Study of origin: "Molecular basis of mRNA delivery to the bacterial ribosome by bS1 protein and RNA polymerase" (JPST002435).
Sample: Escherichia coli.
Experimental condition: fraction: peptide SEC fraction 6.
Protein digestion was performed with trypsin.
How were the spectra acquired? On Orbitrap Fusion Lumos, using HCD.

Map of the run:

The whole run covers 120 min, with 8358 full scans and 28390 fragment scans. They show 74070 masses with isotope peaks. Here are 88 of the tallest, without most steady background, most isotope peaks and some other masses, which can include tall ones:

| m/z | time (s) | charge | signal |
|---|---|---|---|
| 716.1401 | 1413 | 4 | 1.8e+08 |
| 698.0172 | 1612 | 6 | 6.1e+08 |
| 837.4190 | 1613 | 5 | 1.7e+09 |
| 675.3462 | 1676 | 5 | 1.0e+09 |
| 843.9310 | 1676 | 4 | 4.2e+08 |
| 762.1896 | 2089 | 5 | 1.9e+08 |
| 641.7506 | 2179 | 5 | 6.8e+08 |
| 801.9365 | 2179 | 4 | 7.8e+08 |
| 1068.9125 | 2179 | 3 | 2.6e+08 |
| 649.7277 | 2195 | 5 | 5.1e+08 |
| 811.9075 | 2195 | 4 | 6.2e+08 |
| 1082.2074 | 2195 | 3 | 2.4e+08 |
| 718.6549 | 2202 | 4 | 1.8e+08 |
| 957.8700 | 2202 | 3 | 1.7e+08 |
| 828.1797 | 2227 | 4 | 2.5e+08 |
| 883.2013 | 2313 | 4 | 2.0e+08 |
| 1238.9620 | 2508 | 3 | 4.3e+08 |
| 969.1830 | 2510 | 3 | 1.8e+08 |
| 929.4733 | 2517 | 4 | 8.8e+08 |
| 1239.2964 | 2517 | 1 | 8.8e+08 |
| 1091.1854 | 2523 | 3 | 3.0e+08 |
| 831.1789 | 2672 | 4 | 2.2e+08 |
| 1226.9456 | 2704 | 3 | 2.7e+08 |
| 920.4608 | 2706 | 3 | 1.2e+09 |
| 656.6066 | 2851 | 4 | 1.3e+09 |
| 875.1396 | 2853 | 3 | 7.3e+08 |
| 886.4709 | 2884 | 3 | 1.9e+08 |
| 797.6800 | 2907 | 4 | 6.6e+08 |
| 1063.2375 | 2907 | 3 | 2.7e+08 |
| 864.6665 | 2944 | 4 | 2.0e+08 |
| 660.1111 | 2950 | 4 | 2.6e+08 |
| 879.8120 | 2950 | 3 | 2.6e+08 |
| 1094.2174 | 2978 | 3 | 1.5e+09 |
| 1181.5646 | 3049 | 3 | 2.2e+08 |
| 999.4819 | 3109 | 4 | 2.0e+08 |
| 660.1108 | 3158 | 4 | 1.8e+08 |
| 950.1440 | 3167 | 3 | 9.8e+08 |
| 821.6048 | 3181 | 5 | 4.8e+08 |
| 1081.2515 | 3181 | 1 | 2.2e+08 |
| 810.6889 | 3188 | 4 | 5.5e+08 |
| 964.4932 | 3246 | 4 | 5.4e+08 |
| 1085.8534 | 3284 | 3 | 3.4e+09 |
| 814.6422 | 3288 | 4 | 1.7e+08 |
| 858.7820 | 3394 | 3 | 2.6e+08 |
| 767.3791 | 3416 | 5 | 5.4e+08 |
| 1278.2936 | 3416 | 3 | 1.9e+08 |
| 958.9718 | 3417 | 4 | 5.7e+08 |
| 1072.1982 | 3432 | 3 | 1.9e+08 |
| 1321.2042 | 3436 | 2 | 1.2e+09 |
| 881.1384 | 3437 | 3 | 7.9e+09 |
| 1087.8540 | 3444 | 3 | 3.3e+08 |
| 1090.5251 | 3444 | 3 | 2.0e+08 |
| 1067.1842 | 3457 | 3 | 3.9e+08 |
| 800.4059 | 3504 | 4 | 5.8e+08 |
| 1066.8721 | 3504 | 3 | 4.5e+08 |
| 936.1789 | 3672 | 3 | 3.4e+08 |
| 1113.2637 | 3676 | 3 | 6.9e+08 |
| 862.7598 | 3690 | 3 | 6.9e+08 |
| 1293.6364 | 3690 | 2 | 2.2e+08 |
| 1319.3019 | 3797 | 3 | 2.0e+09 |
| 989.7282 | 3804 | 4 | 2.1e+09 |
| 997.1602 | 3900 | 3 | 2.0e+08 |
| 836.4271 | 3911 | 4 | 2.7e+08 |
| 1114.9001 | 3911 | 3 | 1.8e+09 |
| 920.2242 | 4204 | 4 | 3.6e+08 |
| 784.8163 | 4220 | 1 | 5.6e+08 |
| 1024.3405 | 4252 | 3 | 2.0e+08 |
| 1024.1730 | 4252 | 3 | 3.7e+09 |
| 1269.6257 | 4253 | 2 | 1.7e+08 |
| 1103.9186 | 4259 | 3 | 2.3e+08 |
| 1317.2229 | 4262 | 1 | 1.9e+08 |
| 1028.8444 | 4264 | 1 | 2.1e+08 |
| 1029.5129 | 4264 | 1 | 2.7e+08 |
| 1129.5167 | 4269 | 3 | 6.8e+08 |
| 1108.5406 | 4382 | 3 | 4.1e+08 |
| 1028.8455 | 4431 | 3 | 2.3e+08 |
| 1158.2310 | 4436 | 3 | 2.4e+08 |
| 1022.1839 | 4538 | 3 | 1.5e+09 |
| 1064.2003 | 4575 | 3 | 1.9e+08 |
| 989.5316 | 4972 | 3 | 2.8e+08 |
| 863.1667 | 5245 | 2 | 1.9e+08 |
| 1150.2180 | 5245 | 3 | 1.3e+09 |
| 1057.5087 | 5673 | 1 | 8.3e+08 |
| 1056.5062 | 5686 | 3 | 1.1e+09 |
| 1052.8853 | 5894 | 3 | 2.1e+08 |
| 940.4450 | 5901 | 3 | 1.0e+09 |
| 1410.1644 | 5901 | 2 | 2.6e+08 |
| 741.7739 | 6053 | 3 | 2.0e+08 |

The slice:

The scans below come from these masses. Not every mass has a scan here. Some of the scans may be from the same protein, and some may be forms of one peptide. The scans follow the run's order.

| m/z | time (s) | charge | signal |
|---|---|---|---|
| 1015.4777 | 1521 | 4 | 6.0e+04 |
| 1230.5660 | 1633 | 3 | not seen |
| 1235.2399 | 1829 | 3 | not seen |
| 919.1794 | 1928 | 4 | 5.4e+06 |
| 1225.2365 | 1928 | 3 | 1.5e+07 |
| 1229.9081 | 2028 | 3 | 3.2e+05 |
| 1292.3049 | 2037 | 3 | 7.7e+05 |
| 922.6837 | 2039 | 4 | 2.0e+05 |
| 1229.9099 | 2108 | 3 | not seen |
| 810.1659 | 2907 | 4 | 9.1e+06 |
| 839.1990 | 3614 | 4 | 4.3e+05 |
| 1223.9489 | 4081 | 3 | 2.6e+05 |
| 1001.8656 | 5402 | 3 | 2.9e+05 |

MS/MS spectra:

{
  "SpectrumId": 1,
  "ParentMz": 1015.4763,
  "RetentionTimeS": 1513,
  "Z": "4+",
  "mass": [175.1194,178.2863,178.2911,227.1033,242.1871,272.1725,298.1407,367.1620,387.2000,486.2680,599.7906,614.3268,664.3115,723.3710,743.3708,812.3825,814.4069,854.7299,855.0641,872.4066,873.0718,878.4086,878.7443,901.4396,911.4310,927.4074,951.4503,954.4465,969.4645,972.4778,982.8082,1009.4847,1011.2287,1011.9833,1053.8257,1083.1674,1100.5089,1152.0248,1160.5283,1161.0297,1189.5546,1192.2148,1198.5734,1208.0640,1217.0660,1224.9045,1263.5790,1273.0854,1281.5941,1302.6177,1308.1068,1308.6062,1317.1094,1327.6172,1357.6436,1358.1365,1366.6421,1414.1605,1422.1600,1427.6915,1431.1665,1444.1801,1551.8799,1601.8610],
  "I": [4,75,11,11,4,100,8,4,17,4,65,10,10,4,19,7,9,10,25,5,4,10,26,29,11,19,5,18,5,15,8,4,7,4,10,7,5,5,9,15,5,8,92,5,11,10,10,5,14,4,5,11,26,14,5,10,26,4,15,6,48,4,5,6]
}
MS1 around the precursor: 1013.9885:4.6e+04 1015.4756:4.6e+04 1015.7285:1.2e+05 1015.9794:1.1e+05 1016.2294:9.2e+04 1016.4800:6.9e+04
Best match: EQKTPEGQAPEEIIMDQHEEIEAVEPEASAEQVDPR (prob. 90%)
Peaks accounted for: [(175.1194, "y1"), (227.1033, "int(PE)"), (272.1725, "y2"), (298.1407, "int(APE)"), (387.2000, "y3"), (486.2680, "y4"), (599.7906, "y11^2"), (614.3268, "y5"), (664.3115, "y12^2"), (743.3708, "y6"), (814.4069, "y7"), (854.7299, "b22^3"), (855.0641, "b22^3 isotope"), (878.4086, "b23^3"), (878.7443, "b23^3 isotope"), (901.4396, "y8"), (911.4310, "b24^3"), (951.4503, "b9-H2O"), (954.4465, "b25^3"), (969.4645, "b9"), (972.4778, "y9"), (1011.2287, "prec-NH3^4"), (1160.5283, "b20^2"), (1161.0297, "b20^2 isotope"), (1189.5546, "y21^2"), (1198.5734, "y11"), (1208.0640, "b21-H2O^2"), (1217.0660, "b21^2"), (1224.9045, "b33^3"), (1273.0854, "b22-NH3^2"), (1281.5941, "b22^2"), (1308.1068, "b23-H2O^2"), (1308.6062, "b23-NH3^2"), (1317.1094, "b23^2"), (1327.6172, "y12"), (1357.6436, "b24-H2O^2"), (1358.1365, "b24-NH3^2"), (1366.6421, "b24^2"), (1422.1600, "b25-H2O^2"), (1431.1665, "b25^2")]

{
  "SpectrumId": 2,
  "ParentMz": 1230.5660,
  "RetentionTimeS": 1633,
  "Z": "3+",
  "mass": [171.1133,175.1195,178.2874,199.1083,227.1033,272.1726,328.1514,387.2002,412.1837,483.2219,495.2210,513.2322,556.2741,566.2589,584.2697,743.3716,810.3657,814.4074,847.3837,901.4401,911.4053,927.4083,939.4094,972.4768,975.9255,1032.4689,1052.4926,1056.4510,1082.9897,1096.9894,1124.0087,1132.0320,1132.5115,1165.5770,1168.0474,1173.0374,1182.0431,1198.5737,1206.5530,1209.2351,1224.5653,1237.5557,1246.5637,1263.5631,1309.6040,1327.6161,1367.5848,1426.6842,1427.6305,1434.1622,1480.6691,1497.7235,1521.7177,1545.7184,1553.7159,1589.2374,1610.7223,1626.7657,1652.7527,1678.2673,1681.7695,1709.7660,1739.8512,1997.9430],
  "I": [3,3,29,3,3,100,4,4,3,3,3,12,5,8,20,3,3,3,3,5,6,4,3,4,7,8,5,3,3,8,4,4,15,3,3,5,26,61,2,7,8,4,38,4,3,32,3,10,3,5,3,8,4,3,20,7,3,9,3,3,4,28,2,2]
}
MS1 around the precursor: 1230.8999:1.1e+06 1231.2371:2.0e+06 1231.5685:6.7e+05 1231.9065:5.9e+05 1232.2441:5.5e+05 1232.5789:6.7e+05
Against scan 1, the neutral mass is about 369.20 Da lighter. Recurring here: that scan's y2, y3, y6, y7, y8, y9, y11 and y12. Moved by the same mass, divided by the ion's charge: that scan's b20^2 to 975.9255 (b17^2 here), b21^2 to 1032.4689 (b18^2 here), b22^2 to 1096.9894 (b19^2 here), b23^2 to 1132.5115 (b20^2 here), b24^2 to 1182.0431 (b21^2 here).
Best match: TPEGQAPEEIIM[Oxidation]DQHEEIEAVEPEASAEQVDPR (prob. 95%)
Peaks accounted for: [(171.1133, "a2"), (175.1195, "y1"), (199.1083, "b2"), (227.1033, "int(PE)"), (272.1726, "y2"), (328.1514, "b3"), (387.2002, "y3"), (412.1837, "int(PEGQ)"), (483.2219, "int(PEGQA)"), (495.2210, "b5-H2O"), (513.2322, "b5"), (556.2741, "a6"), (566.2589, "b6-H2O"), (584.2697, "b6"), (743.3716, "y6"), (810.3657, "b8"), (814.4074, "y7"), (901.4401, "y8"), (911.4053, "b16^2"), (939.4094, "b9"), (972.4768, "y9"), (975.9255, "b17^2"), (1032.4689, "b18^2"), (1052.4926, "b10"), (1096.9894, "b19^2"), (1132.0320, "y20^2"), (1132.5115, "b20^2"), (1165.5770, "b11"), (1173.0374, "b21-H2O^2"), (1182.0431, "b21^2"), (1198.5737, "y11"), (1209.2351, "prec-CH4SO^3"), (1224.5653, "prec-H2O^3"), (1237.5557, "b22-H2O^2"), (1246.5637, "b22^2"), (1309.6040, "y12-H2O"), (1327.6161, "y12"), (1426.6842, "y13"), (1427.6305, "b13"), (1497.7235, "y14"), (1521.7177, "y27-CH4SO^2"), (1553.7159, "y27^2"), (1589.2374, "y28^2"), (1626.7657, "y15"), (1681.7695, "y30^2"), (1709.7660, "b31^2"), (1739.8512, "y16"), (1997.9430, "y18")]

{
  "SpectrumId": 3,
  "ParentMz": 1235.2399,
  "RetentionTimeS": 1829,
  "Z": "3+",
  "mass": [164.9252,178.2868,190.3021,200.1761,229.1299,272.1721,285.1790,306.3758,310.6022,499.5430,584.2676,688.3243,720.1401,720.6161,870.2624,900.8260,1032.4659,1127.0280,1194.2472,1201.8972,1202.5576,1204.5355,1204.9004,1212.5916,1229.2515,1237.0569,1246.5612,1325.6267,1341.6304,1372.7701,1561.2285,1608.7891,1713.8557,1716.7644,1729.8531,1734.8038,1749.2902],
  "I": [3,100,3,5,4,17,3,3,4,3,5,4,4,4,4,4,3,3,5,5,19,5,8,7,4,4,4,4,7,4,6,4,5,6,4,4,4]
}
Best match: TPEGQAPEEIIM[Oxidation]DQHEEIEAVEPE[Methyl]ASAEQVDPR (prob. 15%) or TPEGQAPEEIIM[Oxidation]DQHEEIEAVEPEASAE[Methyl]QVDPR (prob. 15%) or TPEGQAPEEIIM[Oxidation]DQHEEIEAVEPEASAEQVD[Methyl]PR (prob. 5%)
Peaks accounted for, taking the likeliest candidate: [(272.1721, "y2"), (584.2676, "b6"), (1032.4659, "b18^2"), (1212.5916, "y11"), (1246.5612, "b22^2"), (1341.6304, "y12"), (1716.7644, "b31^2")]

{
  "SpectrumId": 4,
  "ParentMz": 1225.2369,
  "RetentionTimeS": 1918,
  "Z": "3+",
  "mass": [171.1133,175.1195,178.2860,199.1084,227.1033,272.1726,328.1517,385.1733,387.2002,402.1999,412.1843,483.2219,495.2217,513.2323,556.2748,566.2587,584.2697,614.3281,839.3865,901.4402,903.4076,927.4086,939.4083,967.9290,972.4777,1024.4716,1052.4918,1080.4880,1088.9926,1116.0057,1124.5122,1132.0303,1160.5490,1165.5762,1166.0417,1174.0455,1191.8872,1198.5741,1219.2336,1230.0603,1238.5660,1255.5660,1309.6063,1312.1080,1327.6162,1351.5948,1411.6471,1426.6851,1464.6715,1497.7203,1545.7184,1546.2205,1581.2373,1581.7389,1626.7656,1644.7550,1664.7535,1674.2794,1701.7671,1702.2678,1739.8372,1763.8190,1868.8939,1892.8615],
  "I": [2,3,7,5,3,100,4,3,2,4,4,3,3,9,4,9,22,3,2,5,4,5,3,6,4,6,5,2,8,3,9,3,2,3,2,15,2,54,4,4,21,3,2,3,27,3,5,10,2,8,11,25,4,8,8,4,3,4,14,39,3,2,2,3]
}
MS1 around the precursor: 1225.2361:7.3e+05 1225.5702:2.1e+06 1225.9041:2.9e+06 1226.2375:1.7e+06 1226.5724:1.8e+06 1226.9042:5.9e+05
Compared with scan 2, this peptide measures about 15.99 Da lighter. Shared peaks include that scan's y9, y11, y12, y13, y14, y15, y16 and y20^2. Moved by the same mass, divided by the ion's charge: that scan's b13 to 1411.6471, b16^2 to 903.4076, b17^2 to 967.9290, b18^2 to 1024.4716, b19^2 to 1088.9926.
Best match: TPEGQAPEEIIMDQHEEIEAVEPEASAEQVDPR (prob. 98%)
Peaks accounted for: [(171.1133, "a2"), (175.1195, "y1"), (199.1084, "b2"), (227.1033, "int(PE)"), (272.1726, "y2"), (328.1517, "b3"), (385.1733, "b4"), (387.2002, "y3"), (412.1843, "int(PEGQ)"), (483.2219, "int(PEGQA)"), (495.2217, "b5-H2O"), (513.2323, "b5"), (556.2748, "a6"), (566.2587, "b6-H2O"), (584.2697, "b6"), (614.3281, "y5"), (901.4402, "y8"), (903.4076, "b16^2"), (939.4083, "b9"), (967.9290, "b17^2"), (972.4777, "y9"), (1024.4716, "b18^2"), (1052.4918, "b10"), (1080.4880, "b19-NH3^2"), (1088.9926, "b19^2"), (1116.0057, "b20-NH3^2"), (1124.5122, "b20^2"), (1132.0303, "y20^2"), (1165.5762, "b11"), (1174.0455, "b21^2"), (1198.5741, "y11"), (1219.2336, "prec-H2O^3"), (1230.0603, "b22-NH3^2"), (1238.5660, "b22^2"), (1309.6063, "y12-H2O"), (1327.6162, "y12"), (1411.6471, "b13"), (1426.6851, "y13"), (1497.7203, "y14"), (1545.7184, "y27^2"), (1546.2205, "y27^2 isotope"), (1581.2373, "y28^2"), (1581.7389, "y28^2 isotope"), (1626.7656, "y15"), (1701.7671, "b31^2"), (1702.2678, "b31^2 isotope"), (1739.8372, "y16"), (1868.8939, "y17")]

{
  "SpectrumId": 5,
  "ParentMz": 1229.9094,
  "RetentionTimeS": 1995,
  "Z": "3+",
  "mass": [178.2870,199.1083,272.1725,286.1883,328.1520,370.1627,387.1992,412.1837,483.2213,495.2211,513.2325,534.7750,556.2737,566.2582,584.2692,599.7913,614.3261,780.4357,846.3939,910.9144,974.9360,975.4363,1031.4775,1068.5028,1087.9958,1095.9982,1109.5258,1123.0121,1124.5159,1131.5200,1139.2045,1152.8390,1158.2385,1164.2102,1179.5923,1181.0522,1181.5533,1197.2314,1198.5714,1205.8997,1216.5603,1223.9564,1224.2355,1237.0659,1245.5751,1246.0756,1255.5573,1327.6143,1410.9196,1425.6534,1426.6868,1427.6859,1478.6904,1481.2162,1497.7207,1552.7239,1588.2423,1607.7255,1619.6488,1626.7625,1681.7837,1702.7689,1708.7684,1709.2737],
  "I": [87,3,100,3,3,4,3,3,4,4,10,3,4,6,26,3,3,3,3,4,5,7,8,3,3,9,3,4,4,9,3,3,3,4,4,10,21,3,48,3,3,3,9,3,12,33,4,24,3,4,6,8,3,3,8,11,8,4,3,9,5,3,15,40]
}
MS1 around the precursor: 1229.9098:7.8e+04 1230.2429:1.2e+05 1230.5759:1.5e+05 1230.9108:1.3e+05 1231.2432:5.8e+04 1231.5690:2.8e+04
Best match: TPEGQAPE[Methyl]EIIMDQHEEIEAVEPEASAEQVDPR (prob. 20%) or TPEGQAPEE[Methyl]IIMDQHEEIEAVEPEASAEQVDPR (prob. 20%)
Peaks accounted for, taking the likeliest candidate: [(199.1083, "b2"), (272.1725, "y2"), (328.1520, "b3"), (370.1627, "int(PE[Methyl]E)"), (387.1992, "y3"), (412.1837, "int(PEGQ)"), (483.2213, "int(PEGQA)"), (495.2211, "b5-H2O"), (513.2325, "b5"), (556.2737, "a6"), (566.2582, "b6-H2O"), (584.2692, "b6"), (599.7913, "y11^2"), (614.3261, "y5"), (974.9360, "b17^2"), (975.4363, "b17^2 isotope"), (1031.4775, "b18^2"), (1095.9982, "b19^2"), (1123.0121, "b20-NH3^2"), (1131.5200, "b20^2"), (1179.5923, "b11"), (1181.0522, "b21^2"), (1181.5533, "y11-NH3"), (1198.5714, "y11"), (1224.2355, "prec-NH3^3"), (1237.0659, "b22-NH3^2"), (1245.5751, "b22^2"), (1246.0756, "b22^2 isotope"), (1327.6143, "y12"), (1425.6534, "b13"), (1426.6868, "y13"), (1427.6859, "y13 isotope"), (1497.7207, "y14"), (1552.7239, "y27^2"), (1588.2423, "y28^2"), (1626.7625, "y15"), (1708.7684, "b31^2"), (1709.2737, "b31^2 isotope")]

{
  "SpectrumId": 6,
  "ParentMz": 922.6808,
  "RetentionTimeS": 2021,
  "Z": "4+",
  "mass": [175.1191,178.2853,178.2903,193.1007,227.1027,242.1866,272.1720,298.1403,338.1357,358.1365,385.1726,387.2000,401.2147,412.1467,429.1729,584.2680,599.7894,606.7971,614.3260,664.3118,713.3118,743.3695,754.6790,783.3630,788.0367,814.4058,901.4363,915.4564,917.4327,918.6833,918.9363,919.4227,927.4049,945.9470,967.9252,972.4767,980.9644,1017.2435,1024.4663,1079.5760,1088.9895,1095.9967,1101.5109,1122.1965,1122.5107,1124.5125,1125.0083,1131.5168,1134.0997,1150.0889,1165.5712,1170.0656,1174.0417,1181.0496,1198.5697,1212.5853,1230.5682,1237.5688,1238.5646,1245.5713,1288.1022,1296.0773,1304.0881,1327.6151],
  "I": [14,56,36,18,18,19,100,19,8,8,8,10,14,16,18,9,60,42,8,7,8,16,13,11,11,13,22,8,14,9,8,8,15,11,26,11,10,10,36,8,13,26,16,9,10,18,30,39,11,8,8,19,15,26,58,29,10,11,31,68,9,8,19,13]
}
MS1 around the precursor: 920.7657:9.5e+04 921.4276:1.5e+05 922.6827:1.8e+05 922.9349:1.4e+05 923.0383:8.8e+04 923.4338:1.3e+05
Against scan 4, this peptide measures about 14.01 Da heavier. The peaks in common include that scan's y1, y2, y3, y5, y8, y9, y11 and y12. Moved by the same mass, divided by the ion's charge: scan 4's b19^2 to 1095.9967, b20^2 to 1131.5168, b21^2 to 1181.0496, b22^2 to 1245.5713.
Best match: TPEGQAPEEIIMDQHEEIE[Methyl]AVEPEASAEQVDPR (prob. 70%)
Peaks accounted for: [(175.1191, "y1"), (227.1027, "int(PE)"), (272.1720, "y2"), (298.1403, "int(APE)"), (385.1726, "b4"), (387.2000, "y3"), (584.2680, "b6"), (599.7894, "y11^2"), (614.3260, "y5"), (664.3118, "y12^2"), (743.3695, "y6"), (814.4058, "y7"), (901.4363, "y8"), (967.9252, "b17^2"), (972.4767, "y9"), (1024.4663, "b18^2"), (1095.9967, "b19^2"), (1101.5109, "y10"), (1122.5107, "b20-H2O^2"), (1131.5168, "b20^2"), (1165.5712, "b11"), (1181.0496, "b21^2"), (1198.5697, "y11"), (1245.5713, "b22^2"), (1327.6151, "y12")]

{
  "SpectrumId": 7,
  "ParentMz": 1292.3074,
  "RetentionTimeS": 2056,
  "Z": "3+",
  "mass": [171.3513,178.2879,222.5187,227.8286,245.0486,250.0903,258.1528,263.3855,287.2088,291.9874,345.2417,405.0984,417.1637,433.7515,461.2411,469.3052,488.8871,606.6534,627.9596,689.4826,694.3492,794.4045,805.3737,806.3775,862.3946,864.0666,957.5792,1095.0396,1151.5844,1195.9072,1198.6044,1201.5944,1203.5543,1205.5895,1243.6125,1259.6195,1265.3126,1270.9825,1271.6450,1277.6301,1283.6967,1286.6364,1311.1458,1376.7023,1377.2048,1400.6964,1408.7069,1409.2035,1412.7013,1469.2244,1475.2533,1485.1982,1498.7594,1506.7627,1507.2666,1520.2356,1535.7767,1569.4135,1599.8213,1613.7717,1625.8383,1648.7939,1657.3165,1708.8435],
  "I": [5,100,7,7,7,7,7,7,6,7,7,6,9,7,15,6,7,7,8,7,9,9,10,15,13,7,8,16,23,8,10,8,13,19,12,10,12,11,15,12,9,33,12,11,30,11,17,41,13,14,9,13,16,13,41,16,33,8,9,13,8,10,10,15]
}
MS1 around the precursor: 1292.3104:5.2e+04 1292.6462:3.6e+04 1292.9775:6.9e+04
Best match: no peptide assigned

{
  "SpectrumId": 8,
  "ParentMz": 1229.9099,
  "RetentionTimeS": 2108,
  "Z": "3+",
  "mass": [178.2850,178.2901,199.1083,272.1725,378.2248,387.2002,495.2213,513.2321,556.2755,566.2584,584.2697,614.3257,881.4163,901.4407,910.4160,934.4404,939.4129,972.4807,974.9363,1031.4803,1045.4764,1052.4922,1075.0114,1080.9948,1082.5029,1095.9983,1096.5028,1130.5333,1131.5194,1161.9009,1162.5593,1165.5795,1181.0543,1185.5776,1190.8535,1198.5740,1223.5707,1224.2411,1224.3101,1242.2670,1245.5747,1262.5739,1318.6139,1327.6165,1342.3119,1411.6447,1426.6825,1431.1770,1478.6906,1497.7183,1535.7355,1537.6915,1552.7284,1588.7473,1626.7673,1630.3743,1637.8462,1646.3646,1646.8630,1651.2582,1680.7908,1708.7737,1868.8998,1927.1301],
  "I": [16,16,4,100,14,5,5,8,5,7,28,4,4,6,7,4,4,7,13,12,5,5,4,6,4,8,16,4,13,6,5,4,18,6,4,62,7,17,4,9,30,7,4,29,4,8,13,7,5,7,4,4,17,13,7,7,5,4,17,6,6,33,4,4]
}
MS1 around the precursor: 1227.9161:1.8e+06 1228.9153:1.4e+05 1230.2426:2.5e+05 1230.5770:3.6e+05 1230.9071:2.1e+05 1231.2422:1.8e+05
Relative to scan 4, this peptide measures about 14.02 Da heavier. The peaks in common include that scan's y8, y9, y11, y12, y13, y14, y15 and y17. Shifted by that mass, divided by the ion's charge: scan 4's b16^2 to 910.4160, b17^2 to 974.9363, b18^2 to 1031.4803, b19^2 to 1095.9983, b20^2 to 1131.5194.
Best match: TPEGQAPEEIIMDQHE[Methyl]EIEAVEPEASAEQVDPR (prob. 80%) or TPEGQAPEEIIMDQHEE[Methyl]IEAVEPEASAEQVDPR (prob. 5%)
Peaks accounted for, taking the likeliest candidate: [(199.1083, "b2"), (272.1725, "y2"), (387.2002, "y3"), (495.2213, "b5-H2O"), (513.2321, "b5"), (556.2755, "a6"), (566.2584, "b6-H2O"), (584.2697, "b6"), (614.3257, "y5"), (901.4407, "y8"), (910.4160, "b16^2"), (939.4129, "b9"), (972.4807, "y9"), (974.9363, "b17^2"), (1031.4803, "b18^2"), (1052.4922, "b10"), (1075.0114, "y19^2"), (1095.9983, "b19^2"), (1096.5028, "b19^2 isotope"), (1130.5333, "y20-NH3^2"), (1131.5194, "b20^2"), (1165.5795, "b11"), (1181.0543, "b21^2"), (1198.5740, "y11"), (1224.2411, "prec-NH3^3"), (1245.5747, "b22^2"), (1318.6139, "y23^2"), (1327.6165, "y12"), (1411.6447, "b13"), (1426.6825, "y13"), (1431.1770, "y25-NH3^2"), (1497.7183, "y14"), (1537.6915, "b28^2"), (1552.7284, "y27^2"), (1626.7673, "y15"), (1651.2582, "b30^2"), (1680.7908, "y30^2"), (1708.7737, "b31^2"), (1868.8998, "y17")]

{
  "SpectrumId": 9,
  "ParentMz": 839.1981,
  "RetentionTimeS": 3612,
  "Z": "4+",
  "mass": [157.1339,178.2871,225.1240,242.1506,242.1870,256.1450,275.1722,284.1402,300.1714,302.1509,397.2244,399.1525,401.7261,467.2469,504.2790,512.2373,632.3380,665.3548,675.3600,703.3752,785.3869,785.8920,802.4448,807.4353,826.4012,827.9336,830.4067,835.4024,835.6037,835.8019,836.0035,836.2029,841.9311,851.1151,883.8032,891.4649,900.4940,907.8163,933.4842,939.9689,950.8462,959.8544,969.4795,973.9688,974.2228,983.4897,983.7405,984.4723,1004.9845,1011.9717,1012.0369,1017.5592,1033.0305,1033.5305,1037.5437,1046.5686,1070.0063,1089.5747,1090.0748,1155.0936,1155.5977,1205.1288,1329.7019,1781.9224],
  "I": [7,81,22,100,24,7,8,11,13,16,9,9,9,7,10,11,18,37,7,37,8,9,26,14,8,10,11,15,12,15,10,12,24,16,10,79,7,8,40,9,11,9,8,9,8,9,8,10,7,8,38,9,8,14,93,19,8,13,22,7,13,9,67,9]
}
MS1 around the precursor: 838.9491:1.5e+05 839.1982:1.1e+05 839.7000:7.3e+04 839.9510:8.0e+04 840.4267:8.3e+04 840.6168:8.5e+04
Best match: LQPGDEIIVSVAEHHANLVPWLMVAQQTGAK picked at isotope +2 (prob. 90%)
Peaks accounted for: [(225.1240, "b2-NH3"), (242.1506, "b2"), (256.1450, "int(PW-CO)"), (275.1722, "y3"), (284.1402, "int(PW)"), (300.1714, "int(WL)"), (397.2244, "int(PWL)"), (399.1525, "int(PGDE)"), (401.7261, "y8^2"), (467.2469, "y9^2"), (504.2790, "y5"), (512.2373, "int(PGDEI)"), (632.3380, "y6"), (665.3548, "y12^2"), (703.3752, "y7"), (802.4448, "y8"), (883.8032, "b24^3"), (933.4842, "y9"), (1012.0369, "b19^2"), (1037.5437, "y29^3"), (1046.5686, "y10"), (1329.7019, "y12")]

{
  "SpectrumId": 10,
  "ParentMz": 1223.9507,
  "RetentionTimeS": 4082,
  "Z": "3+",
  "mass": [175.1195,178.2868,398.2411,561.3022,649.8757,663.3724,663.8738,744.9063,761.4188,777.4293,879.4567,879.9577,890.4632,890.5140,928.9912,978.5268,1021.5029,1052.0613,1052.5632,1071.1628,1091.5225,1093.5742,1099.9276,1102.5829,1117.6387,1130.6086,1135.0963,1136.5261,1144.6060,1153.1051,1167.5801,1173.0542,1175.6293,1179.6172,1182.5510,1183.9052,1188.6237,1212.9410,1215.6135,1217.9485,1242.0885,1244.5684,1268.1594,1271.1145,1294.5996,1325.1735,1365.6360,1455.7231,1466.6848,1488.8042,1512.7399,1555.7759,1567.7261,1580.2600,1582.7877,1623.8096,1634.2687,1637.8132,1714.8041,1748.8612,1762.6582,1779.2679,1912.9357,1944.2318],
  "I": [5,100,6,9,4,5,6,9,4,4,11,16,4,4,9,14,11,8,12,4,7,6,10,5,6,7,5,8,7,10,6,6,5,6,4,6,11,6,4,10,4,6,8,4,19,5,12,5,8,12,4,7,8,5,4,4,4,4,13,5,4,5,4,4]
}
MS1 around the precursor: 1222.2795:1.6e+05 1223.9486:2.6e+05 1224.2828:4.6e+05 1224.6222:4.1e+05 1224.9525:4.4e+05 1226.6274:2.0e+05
Best match: GINLLHELVQAHYPGDVVFTTAASDMETVSEAVR (prob. 99%)
Peaks accounted for: [(175.1195, "y1"), (398.2411, "b4"), (561.3022, "y5"), (663.3724, "b12^2"), (663.8738, "b12^2 isotope"), (744.9063, "b13^2"), (761.4188, "y7"), (777.4293, "b7"), (879.4567, "b16^2"), (879.9577, "b16^2 isotope"), (890.4632, "y8"), (890.5140, "b8"), (928.9912, "b17^2"), (978.5268, "b18^2"), (1021.5029, "y9"), (1052.0613, "b19^2"), (1052.5632, "b19^2 isotope"), (1091.5225, "y21^2"), (1093.5742, "b20-H2O^2"), (1102.5829, "b20^2"), (1117.6387, "b10"), (1136.5261, "y10"), (1153.1051, "b21^2"), (1173.0542, "y22^2"), (1179.6172, "b22-H2O^2"), (1188.6237, "b22^2"), (1217.9485, "prec-H2O^3"), (1294.5996, "y12"), (1325.1735, "b25^2"), (1365.6360, "y13"), (1466.6848, "y14"), (1488.8042, "b13"), (1567.7261, "y15"), (1580.2600, "y29^2"), (1714.8041, "y16"), (1912.9357, "y18")]

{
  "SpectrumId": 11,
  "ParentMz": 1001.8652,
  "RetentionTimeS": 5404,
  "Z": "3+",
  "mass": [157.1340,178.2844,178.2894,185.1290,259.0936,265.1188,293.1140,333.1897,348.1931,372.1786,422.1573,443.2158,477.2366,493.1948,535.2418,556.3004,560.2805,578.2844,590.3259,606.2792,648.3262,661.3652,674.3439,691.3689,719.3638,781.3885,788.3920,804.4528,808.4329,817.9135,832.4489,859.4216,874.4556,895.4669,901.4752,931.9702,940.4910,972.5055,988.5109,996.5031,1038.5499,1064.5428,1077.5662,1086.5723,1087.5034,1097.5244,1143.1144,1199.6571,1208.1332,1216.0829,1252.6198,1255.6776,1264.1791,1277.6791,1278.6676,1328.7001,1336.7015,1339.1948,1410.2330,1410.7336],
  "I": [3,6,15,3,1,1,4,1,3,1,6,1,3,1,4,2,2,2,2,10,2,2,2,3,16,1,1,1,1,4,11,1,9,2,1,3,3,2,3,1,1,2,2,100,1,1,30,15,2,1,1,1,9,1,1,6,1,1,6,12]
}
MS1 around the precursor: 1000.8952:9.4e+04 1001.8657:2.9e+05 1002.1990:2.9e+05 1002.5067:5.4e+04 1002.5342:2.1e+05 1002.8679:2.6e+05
Best match: AIYEEIIPVLDLPRDELESFASAVTGR (prob. 99%)
Peaks accounted for: [(157.1340, "a2"), (185.1290, "b2"), (259.0936, "int(EE)"), (265.1188, "int(YE-CO)"), (293.1140, "int(YE)"), (333.1897, "y3"), (348.1931, "b3"), (372.1786, "int(EEI)"), (422.1573, "int(YEE)"), (477.2366, "b4"), (535.2418, "int(IYEE)"), (578.2844, "a5"), (590.3259, "y6"), (606.2792, "b5"), (661.3652, "y7"), (691.3689, "a6"), (719.3638, "b6"), (804.4528, "a7"), (808.4329, "y8"), (817.9135, "y15^2"), (832.4489, "b7"), (874.4556, "y16^2"), (895.4669, "y9"), (931.9702, "y17^2"), (940.4910, "y25^3"), (988.5109, "y18^2"), (1077.5662, "y20-H2O^2"), (1086.5723, "y20^2"), (1143.1144, "y21^2"), (1199.6571, "y22^2"), (1264.1791, "y23^2"), (1328.7001, "y24^2"), (1410.2330, "y25^2"), (1410.7336, "y25^2 isotope")]

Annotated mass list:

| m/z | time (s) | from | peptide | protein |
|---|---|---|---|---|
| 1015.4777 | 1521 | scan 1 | EQKTPEGQAPEEIIMDQHEEIEAVEPEASAEQVDPR | grpE |
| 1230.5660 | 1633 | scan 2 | TPEGQAPEEIIM[Oxidation]DQHEEIEAVEPEASAEQVDPR | grpE |
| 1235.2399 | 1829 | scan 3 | TPEGQAPEEIIM[Oxidation]DQHEEIEAVEPE[Methyl]ASAEQVDPR (only a guess) | grpE, if the peptide is right |
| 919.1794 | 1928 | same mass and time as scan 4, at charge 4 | TPEGQAPEEIIMDQHEEIEAVEPEASAEQVDPR | grpE |
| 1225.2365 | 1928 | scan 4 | TPEGQAPEEIIMDQHEEIEAVEPEASAEQVDPR | grpE |
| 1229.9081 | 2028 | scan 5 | TPEGQAPE[Methyl]EIIMDQHEEIEAVEPEASAEQVDPR (only a guess) | grpE, if the peptide is right |
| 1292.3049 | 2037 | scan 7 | no label | - |
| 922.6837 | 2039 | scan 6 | TPEGQAPEEIIMDQHEEIE[Methyl]AVEPEASAEQVDPR (uncertain) | grpE, if the peptide is right |
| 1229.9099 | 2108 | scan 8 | TPEGQAPEEIIMDQHE[Methyl]EIEAVEPEASAEQVDPR (site uncertain) | grpE |
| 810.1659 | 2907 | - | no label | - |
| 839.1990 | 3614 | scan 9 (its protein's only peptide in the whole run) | LQPGDEIIVSVAEHHANLVPWLMVAQQTGAK picked at isotope +2 | csdA (rests on one peptide) |
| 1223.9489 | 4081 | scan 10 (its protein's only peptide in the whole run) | GINLLHELVQAHYPGDVVFTTAASDMETVSEAVR | dpiA (rests on one peptide) |
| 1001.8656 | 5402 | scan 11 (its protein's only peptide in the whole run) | AIYEEIIPVLDLPRDELESFASAVTGR | uxaB (rests on one peptide) |

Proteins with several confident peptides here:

- Scans 1, 2, 4 and 8: 2 peptides of Protein GrpE (grpE, P09372). These scans cover residues 5-40 of its 197 residues. Scans 3, 5 and 6 may belong here too.